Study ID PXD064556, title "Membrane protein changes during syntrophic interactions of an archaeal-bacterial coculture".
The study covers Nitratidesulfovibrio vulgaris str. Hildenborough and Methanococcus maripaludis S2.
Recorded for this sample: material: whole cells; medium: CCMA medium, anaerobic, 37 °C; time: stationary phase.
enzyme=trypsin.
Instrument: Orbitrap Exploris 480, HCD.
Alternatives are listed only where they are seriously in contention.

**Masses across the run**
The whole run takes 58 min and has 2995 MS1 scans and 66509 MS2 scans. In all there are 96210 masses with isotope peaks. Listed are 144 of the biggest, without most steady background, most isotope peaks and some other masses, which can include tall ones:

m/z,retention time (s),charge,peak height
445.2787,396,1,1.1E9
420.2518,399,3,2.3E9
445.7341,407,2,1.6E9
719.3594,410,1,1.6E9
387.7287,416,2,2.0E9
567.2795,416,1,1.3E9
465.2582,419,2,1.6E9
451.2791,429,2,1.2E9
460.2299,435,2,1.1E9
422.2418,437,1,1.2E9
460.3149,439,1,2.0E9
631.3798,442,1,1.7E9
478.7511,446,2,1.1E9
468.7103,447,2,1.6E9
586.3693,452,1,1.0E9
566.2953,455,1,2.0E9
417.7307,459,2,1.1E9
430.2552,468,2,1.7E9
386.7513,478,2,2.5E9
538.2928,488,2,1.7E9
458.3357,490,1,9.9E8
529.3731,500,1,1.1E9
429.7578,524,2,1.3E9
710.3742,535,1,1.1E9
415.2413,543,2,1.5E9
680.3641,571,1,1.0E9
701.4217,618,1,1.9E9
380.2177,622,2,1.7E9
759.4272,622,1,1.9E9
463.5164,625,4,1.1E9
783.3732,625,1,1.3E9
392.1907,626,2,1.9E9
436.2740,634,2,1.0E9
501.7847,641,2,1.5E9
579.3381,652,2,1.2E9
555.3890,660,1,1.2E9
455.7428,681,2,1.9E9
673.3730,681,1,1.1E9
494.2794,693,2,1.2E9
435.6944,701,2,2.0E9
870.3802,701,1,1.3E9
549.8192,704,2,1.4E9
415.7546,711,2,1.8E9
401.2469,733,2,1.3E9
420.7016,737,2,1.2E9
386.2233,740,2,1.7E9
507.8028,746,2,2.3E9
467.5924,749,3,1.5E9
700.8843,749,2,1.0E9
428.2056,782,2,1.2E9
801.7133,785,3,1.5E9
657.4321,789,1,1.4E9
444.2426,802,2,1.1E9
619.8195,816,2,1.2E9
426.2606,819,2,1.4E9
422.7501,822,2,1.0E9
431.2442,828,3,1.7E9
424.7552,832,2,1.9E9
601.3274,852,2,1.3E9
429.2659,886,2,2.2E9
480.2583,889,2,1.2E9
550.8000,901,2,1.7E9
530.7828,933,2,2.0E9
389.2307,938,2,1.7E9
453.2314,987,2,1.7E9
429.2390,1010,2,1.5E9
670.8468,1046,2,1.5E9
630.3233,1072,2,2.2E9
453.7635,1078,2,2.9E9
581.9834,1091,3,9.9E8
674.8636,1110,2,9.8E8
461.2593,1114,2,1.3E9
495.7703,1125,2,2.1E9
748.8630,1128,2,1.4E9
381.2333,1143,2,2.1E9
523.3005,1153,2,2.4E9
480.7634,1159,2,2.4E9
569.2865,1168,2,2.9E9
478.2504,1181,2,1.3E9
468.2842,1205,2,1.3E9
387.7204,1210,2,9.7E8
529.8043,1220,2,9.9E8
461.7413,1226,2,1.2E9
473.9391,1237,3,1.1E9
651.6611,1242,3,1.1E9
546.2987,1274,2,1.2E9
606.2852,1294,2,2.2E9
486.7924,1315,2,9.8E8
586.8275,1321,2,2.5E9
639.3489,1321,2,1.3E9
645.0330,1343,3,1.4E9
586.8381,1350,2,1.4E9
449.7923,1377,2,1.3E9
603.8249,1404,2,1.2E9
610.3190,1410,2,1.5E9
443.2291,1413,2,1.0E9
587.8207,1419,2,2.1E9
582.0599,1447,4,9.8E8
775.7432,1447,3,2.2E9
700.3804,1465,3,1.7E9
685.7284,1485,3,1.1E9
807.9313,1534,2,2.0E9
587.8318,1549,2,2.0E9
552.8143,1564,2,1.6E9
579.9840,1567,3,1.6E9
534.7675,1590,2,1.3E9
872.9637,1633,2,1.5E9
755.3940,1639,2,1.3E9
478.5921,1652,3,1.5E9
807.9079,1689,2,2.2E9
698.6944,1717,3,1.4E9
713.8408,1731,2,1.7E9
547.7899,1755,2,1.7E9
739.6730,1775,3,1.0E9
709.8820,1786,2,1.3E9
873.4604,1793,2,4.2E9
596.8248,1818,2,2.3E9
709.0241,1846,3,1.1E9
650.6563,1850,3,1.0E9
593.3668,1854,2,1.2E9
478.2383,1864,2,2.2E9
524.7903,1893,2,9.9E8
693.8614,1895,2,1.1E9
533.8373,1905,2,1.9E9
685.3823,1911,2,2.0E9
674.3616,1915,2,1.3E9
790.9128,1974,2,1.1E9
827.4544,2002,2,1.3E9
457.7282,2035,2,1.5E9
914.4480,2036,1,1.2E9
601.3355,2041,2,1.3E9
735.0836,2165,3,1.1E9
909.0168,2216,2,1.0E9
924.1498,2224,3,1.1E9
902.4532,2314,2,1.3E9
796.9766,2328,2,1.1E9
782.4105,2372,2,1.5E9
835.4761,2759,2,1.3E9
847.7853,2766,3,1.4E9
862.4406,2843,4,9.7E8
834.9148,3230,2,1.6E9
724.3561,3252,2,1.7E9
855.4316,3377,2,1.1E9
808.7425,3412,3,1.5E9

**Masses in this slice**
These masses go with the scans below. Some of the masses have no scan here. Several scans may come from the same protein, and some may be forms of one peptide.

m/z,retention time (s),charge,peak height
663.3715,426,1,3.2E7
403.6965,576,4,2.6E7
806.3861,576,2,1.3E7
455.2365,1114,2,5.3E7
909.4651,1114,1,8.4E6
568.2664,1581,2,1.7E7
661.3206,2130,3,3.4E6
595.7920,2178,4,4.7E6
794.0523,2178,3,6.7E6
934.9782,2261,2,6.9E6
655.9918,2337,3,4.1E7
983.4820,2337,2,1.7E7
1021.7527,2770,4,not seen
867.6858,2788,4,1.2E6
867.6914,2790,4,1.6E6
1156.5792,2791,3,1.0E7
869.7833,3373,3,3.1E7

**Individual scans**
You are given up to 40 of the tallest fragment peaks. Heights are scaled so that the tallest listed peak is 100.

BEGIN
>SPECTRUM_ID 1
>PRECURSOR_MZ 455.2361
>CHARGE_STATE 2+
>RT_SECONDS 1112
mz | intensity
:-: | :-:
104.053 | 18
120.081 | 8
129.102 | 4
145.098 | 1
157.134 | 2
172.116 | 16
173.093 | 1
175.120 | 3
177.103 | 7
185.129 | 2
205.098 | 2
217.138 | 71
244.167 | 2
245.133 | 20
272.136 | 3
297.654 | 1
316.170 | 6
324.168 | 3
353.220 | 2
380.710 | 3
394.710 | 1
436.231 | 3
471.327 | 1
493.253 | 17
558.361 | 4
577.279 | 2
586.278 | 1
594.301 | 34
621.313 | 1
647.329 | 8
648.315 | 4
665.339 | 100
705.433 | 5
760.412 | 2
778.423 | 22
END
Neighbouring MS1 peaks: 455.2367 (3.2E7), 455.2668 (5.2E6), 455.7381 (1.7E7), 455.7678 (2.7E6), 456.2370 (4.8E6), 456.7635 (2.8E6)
Ions assigned:
175.120 y1
436.231 y3
493.253 y4
594.301 y5
297.654 y5++
665.339 y6
778.423 y7
245.133 b2
316.170 b3
621.313 b6
272.136 y2-NH3
577.279 y5-NH3
647.329 y6-H2O
648.315 y6-NH3
324.168 y6-H2O++
760.412 y7-H2O
380.710 y7-H2O++
217.138 a2
145.098 internal AT-CO
157.134 internal LA-CO
173.093 internal AT
177.103 internal GF-CO
185.129 internal LA
205.098 internal GF
104.053 M immonium
120.081 F immonium
Best hit: MLATGFNR
Confidence: secure, 99%
From: Transketolase (tkt, Q728S3, Nitratidesulfovibrio vulgaris)

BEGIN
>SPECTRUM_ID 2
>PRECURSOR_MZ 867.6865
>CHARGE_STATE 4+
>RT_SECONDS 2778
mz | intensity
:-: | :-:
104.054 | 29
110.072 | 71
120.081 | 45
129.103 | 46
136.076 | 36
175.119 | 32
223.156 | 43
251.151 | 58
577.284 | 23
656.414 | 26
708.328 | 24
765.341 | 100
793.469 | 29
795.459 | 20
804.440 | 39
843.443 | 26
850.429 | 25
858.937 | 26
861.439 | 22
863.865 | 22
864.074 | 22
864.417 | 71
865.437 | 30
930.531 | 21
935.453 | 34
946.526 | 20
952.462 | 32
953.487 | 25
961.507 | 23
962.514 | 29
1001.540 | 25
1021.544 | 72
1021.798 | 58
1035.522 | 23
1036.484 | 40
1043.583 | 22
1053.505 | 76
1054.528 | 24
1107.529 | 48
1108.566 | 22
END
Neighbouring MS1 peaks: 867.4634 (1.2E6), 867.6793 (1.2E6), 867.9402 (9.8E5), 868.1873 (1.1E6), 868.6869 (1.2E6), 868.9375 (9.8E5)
Ions assigned:
175.119 y1
577.284 y5
708.328 y6
765.341 y7
864.417 y8
935.453 y9
1036.484 y10
1107.529 y11
865.437 y18++
952.462 b9
1053.505 b10
104.054 M immonium
110.072 H immonium
136.076 Y immonium
Best hit: TPGHPEYGITPGVETTTGPLGQGIATAVGMAMAER
Confidence: probable, 90%
From: Transketolase (tkt, Q728S3, Nitratidesulfovibrio vulgaris)

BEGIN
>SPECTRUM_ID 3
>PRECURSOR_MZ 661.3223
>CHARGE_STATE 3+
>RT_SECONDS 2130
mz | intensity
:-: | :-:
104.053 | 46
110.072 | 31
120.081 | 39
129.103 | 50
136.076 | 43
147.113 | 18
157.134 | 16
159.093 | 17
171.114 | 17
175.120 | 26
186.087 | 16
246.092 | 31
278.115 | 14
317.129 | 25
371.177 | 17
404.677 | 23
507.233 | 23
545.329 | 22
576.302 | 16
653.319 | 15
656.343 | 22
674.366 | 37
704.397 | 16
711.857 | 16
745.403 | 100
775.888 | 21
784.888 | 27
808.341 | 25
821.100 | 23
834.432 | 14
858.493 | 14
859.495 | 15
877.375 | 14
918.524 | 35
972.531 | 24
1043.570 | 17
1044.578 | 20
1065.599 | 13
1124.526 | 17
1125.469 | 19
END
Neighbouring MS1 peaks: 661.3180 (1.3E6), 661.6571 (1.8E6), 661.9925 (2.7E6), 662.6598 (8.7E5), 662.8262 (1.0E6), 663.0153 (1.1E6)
Ions assigned:
175.120 y1
545.329 y4
674.366 y5
745.403 y6
858.493 y7
972.531 y8
1043.570 y9
507.233 b6
808.341 b9
404.677 b9++
186.087 internal AN
317.129 internal MAN
104.053 M immonium
110.072 H immonium
159.093 W immonium
859.495 y7 iso1
1044.578 y9 iso1
Best hit: SGHPGAPM[Oxidation]GMANIAEALWR
Confidence: probable, 95%
From: Transketolase (tkt, Q728S3, Nitratidesulfovibrio vulgaris)

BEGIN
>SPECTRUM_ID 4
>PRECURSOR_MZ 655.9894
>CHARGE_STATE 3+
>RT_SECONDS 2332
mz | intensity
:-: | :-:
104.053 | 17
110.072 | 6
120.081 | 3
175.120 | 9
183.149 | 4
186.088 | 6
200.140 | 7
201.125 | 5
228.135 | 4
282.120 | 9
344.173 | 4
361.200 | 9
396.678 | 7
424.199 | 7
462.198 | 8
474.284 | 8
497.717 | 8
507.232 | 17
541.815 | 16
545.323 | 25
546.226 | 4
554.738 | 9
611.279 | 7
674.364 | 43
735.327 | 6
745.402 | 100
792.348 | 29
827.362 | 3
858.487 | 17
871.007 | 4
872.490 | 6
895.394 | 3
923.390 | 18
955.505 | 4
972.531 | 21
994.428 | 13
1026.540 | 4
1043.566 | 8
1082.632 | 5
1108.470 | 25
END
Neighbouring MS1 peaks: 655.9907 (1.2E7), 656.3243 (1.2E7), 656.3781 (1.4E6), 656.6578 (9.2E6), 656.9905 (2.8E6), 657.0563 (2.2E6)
Relative to scan 3, this peptide measures about 16.00 Da lighter. Recurring here: that scan's b6, y1, y4, y5, y6, y7, y8 and y9. Moved by the same mass, divided by the ion's charge: that scan's b9 to 792.348, b9++ to 396.678.
Ions assigned:
175.120 y1
361.200 y2
474.284 y3
545.323 y4
674.364 y5
745.402 y6
858.487 y7
972.531 y8
1043.566 y9
282.120 b3
507.232 b6
735.327 b8
792.348 b9
396.678 b9++
923.390 b10
462.198 b10++
994.428 b11
497.717 b11++
1108.470 b12
554.738 b12++
611.279 b13++
344.173 y2-NH3
955.505 y8-NH3
1026.540 y9-NH3
546.226 b12-NH3++
895.394 a10
186.088 internal AN
200.140 internal NI-CO
228.135 internal NI
104.053 M immonium
110.072 H immonium
Best hit: SGHPGAPMGMANIAEALWR
Confidence: secure, 99%
From: Transketolase (tkt, Q728S3, Nitratidesulfovibrio vulgaris)

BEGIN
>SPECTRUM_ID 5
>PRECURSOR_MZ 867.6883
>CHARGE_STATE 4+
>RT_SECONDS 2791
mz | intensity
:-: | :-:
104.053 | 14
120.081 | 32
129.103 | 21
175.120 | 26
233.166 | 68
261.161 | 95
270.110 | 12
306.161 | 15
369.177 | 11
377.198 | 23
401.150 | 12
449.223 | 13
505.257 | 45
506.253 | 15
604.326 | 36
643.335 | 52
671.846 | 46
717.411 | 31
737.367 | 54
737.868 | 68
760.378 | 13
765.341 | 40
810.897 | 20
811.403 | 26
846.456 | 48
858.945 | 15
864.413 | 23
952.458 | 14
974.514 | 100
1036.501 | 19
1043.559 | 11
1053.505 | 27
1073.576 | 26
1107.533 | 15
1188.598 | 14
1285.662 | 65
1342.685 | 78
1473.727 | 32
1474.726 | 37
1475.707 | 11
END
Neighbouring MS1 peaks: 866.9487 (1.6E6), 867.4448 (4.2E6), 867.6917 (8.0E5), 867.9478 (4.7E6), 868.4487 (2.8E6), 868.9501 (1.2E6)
Same precursor as scan 2 and at about the same time. Recurring here: that scan's b9, b10, y1, y7, y8, y10 and y11.
Ions assigned:
175.120 y1
765.341 y7
864.413 y8
1036.501 y10
1107.533 y11
952.458 b9
1053.505 b10
104.053 M immonium
Best hit: TPGHPEYGITPGVETTTGPLGQGIATAVGMAMAER
Confidence: uncertain, 60%
From: Transketolase (tkt, Q728S3, Nitratidesulfovibrio vulgaris), if the peptide is right
Probably co-isolated: IFMGPDVQELVQAMR (2+, m/z 867.44): b2 261.161, y2 306.161, y3 377.198, b4 449.223, y4 505.257, y5 604.326, y6 717.411, b7 760.378, y7 846.456, y8 974.514, y9 1073.576, y11 1285.662, y12 1342.685, y13 1473.727

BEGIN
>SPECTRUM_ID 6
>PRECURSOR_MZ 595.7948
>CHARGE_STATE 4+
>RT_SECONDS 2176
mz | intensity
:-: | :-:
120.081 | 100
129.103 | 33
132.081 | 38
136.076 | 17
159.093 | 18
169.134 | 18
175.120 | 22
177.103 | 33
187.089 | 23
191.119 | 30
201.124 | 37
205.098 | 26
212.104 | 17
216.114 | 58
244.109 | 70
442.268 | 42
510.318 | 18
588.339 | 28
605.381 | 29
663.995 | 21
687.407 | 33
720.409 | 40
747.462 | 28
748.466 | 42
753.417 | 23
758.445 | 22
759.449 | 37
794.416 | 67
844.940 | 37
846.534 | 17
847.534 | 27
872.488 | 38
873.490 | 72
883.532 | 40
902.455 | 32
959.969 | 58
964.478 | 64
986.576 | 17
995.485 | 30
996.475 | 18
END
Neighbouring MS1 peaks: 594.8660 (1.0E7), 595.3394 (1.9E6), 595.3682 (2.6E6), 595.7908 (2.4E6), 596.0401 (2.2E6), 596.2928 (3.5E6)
Ions assigned:
175.120 y1
510.318 y4
753.417 y6
794.416 y13++
844.940 y14++
902.455 y15++
959.969 y16++
995.485 y17++
663.995 y17+++
244.109 b2
216.114 a2
120.081 F immonium
136.076 Y immonium
159.093 W immonium
Best hit: GWFADDTPARFEAYGWHVVR
Confidence: probable, 90%
From: Transketolase (tkt, Q728S3, Nitratidesulfovibrio vulgaris)

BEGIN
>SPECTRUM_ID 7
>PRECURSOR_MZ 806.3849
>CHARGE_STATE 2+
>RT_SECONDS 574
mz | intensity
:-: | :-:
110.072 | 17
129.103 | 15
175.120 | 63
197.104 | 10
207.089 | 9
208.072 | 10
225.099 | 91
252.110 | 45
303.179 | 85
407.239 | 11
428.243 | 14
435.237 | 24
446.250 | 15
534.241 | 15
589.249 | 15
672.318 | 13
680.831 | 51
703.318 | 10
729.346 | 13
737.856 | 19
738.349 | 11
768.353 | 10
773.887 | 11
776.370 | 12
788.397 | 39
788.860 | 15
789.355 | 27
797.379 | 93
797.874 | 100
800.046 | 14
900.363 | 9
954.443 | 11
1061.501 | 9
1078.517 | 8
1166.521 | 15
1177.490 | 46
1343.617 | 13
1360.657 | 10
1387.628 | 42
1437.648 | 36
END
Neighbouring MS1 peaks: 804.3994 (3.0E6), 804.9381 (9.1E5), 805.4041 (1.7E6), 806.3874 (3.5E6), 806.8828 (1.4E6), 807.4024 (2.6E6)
Ions assigned:
175.120 y1
446.250 y3
1078.517 y8
1360.657 y11
680.831 y11++
737.856 y12++
252.110 b2
534.241 b5
768.353 b7
954.443 b8
1166.521 b10
1437.648 b12
428.243 y3-H2O
1061.501 y8-NH3
1343.617 y11-NH3
672.318 y11-NH3++
729.346 y12-NH3++
797.379 prec-H2O++
797.874 prec-NH3++
110.072 H immonium
Best hit: HNPANPHWPDRDR
Confidence: secure, 99%
From: Transketolase (tkt, Q728S3, Nitratidesulfovibrio vulgaris)

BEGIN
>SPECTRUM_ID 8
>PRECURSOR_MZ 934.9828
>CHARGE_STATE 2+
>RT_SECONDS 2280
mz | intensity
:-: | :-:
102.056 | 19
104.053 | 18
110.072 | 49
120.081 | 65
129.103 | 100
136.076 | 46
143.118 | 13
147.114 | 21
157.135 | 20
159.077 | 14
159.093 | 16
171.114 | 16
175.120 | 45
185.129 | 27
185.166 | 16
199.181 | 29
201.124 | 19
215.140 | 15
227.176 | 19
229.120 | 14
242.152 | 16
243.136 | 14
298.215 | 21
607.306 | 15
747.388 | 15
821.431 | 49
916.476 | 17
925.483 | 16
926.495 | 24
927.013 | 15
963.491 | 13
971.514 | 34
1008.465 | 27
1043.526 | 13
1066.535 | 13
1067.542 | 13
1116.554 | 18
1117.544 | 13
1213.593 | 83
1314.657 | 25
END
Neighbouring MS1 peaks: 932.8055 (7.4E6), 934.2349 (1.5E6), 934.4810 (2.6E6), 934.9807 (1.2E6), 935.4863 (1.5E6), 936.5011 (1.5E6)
Ions assigned:
147.114 y1
747.388 y7
227.176 b2
298.215 b3
129.103 y1-H2O
199.181 a2
102.056 E immonium
120.081 F immonium
136.076 Y immonium
Best hit: LIAFYDDNGISIDGEVK
Confidence: outside chance, 35%
From: Transketolase (tkt, Q728S3, Nitratidesulfovibrio vulgaris), if the peptide is right

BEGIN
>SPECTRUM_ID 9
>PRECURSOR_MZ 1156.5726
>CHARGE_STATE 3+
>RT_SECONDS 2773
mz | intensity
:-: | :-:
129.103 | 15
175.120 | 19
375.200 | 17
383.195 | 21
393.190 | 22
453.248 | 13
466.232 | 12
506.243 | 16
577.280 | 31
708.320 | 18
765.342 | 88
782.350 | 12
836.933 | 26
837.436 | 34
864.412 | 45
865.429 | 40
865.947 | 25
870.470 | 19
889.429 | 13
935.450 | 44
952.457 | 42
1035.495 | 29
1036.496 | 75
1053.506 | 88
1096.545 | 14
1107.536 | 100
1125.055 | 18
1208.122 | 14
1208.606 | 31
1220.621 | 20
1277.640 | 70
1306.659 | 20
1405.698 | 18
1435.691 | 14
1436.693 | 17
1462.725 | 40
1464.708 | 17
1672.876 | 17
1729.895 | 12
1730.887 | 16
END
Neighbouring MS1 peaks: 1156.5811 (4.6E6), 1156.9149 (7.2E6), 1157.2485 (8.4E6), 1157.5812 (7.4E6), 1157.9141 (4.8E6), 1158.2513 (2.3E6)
The same neutral mass as scan 2, at another charge and at about the same time. Shared peaks include scan 2's y1, y5, y6, y7, y8, y9, y10 and y11.
Ions assigned:
175.120 y1
375.200 y3
506.243 y4
577.280 y5
708.320 y6
765.342 y7
864.412 y8
935.450 y9
1036.496 y10
1107.536 y11
1220.621 y12
1277.640 y13
1405.698 y14
1462.725 y15
836.933 y17++
1729.895 y18
1208.122 y25++
393.190 b4
782.350 b7
952.457 b9
1053.506 b10
1306.659 b13
1435.691 b14
1035.495 b10-H2O
889.429 b18-H2O++
383.195 internal PGVE
453.248 internal PLGQG
837.436 y17++ iso1
1436.693 b14 iso1
1730.887 y18 iso1
Best hit: TPGHPEYGITPGVETTTGPLGQGIATAVGMAMAER
Confidence: secure, 99%
From: Transketolase (tkt, Q728S3, Nitratidesulfovibrio vulgaris)

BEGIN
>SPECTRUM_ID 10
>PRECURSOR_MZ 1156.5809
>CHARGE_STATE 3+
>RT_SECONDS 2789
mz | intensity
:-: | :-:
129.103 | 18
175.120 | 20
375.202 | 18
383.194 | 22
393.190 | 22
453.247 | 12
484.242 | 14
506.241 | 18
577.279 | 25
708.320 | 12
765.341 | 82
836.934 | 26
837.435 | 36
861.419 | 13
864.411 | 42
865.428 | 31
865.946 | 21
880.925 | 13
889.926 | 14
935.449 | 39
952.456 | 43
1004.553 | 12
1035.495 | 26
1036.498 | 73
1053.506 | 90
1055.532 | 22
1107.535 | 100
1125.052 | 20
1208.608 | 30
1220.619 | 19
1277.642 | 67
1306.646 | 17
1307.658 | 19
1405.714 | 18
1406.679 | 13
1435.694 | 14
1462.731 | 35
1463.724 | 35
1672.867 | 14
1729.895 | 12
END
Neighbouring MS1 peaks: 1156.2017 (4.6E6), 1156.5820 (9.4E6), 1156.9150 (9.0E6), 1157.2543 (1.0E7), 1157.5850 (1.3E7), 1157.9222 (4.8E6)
The same neutral mass as scan 2, in a different charge state and at about the same time. Recurring here: that scan's y1, y5, y6, y7, y8, y9, y10 and y11.
Ions assigned:
175.120 y1
375.202 y3
506.241 y4
577.279 y5
708.320 y6
765.341 y7
864.411 y8
935.449 y9
1036.498 y10
1107.535 y11
1220.619 y12
1277.642 y13
1462.731 y15
1672.867 y17
836.934 y17++
1729.895 y18
393.190 b4
952.456 b9
1053.506 b10
1306.646 b13
1435.694 b14
1035.495 b10-H2O
383.194 internal PGVE
453.247 internal PLGQG
484.242 internal PGVET
837.435 y17++ iso1
1307.658 b13 iso1
1463.724 y15 iso1
Best hit: TPGHPEYGITPGVETTTGPLGQGIATAVGMAMAER
Confidence: secure, 99%
From: Transketolase (tkt, Q728S3, Nitratidesulfovibrio vulgaris)

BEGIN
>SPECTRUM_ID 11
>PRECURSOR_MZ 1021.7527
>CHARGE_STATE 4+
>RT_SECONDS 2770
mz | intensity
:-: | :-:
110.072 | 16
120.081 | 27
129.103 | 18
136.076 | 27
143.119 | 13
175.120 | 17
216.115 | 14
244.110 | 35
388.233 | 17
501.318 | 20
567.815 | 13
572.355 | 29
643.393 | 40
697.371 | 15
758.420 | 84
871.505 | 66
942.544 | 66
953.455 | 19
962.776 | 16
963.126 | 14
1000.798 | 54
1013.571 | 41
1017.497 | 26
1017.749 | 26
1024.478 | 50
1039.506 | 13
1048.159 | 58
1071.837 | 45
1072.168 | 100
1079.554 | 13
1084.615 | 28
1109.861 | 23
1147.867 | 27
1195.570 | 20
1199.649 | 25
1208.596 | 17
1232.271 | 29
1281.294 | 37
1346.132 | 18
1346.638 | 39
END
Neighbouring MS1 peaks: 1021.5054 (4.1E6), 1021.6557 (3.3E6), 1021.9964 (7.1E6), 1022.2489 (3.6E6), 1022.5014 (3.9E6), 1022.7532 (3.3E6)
Ions assigned:
175.120 y1
388.233 y4
501.318 y5
572.355 y6
643.393 y7
758.420 y8
871.505 y9
942.544 y10
1084.615 y12
1199.649 y13
697.371 y15++
244.110 b2
1346.132 b23++
1000.798 b26+++
1024.478 b27+++
1048.159 b28+++
1071.837 b29+++
1147.867 b31+++
216.115 a2
1017.497 prec-NH3++++
110.072 H immonium
120.081 F immonium
136.076 Y immonium
1017.749 prec-NH3++++ iso1
1072.168 b29+++ iso1
1346.638 b23++ iso1
Best hit: GWFADDTPARFEAYGWHVVRDVDGHDAAALDAALAAAR
Confidence: probable, 90%
From: Transketolase (tkt, Q728S3, Nitratidesulfovibrio vulgaris)

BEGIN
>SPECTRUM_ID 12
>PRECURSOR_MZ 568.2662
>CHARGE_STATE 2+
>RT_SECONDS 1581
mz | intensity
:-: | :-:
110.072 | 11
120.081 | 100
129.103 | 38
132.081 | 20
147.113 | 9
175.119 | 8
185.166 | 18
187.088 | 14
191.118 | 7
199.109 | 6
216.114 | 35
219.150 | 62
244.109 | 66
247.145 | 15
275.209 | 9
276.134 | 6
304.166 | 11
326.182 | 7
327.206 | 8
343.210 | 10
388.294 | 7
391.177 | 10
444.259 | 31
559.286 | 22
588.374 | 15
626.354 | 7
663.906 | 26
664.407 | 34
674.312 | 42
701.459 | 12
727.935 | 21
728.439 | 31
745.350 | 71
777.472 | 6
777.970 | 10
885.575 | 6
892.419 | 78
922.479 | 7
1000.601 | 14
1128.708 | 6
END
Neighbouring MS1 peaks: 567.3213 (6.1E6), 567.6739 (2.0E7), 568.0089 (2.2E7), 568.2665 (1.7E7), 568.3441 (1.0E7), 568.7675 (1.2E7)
Ions assigned:
175.119 y1
343.210 y3
444.259 y4
559.286 y5
674.312 y6
745.350 y7
892.419 y8
244.109 b2
391.177 b3
326.182 y3-NH3
216.114 a2
199.109 internal TP
120.081 F immonium
Best hit: GWFADDTPAR
Confidence: secure, 99%
From: Transketolase (tkt, Q728S3, Nitratidesulfovibrio vulgaris)
Probably co-isolated: FVGAPTKDALIAELKK (3+, m/z 567.67): y1 147.113, b2 247.145, y2 275.209, b3 304.166, y3 388.294, y5 588.374, y6 701.459, y8 885.575, y9 1000.601, y10 1128.708

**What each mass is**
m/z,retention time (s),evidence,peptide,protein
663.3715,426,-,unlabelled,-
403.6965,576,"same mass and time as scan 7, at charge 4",HNPANPHWPDRDR,tkt
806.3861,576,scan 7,HNPANPHWPDRDR,tkt
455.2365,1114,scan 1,MLATGFNR,tkt
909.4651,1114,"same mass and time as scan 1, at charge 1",MLATGFNR,tkt
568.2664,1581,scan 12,GWFADDTPAR,tkt
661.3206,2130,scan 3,SGHPGAPM[Oxidation]GMANIAEALWR,tkt
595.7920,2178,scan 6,GWFADDTPARFEAYGWHVVR,tkt
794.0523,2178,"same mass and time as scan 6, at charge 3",GWFADDTPARFEAYGWHVVR,tkt
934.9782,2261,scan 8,LIAFYDDNGISIDGEVK (only a guess),"tkt, if the peptide is right"
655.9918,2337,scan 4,SGHPGAPMGMANIAEALWR,tkt
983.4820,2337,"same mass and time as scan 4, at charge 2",SGHPGAPMGMANIAEALWR,tkt
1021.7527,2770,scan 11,GWFADDTPARFEAYGWHVVRDVDGHDAAALDAALAAAR,tkt
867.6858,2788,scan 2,TPGHPEYGITPGVETTTGPLGQGIATAVGMAMAER,tkt
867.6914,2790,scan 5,TPGHPEYGITPGVETTTGPLGQGIATAVGMAMAER (uncertain),"tkt, if the peptide is right"
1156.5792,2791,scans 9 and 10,TPGHPEYGITPGVETTTGPLGQGIATAVGMAMAER,tkt
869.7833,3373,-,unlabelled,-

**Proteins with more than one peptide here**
- Scans 1, 2, 3, 4, 6, 7, 9, 10, 11 and 12: 7 peptides of Transketolase (tkt, Q728S3, Nitratidesulfovibrio vulgaris). These scans cover residues 24-42, 47-59, 97-139 and 195-232 of its 664 residues. Scans 5 and 8 may belong here too.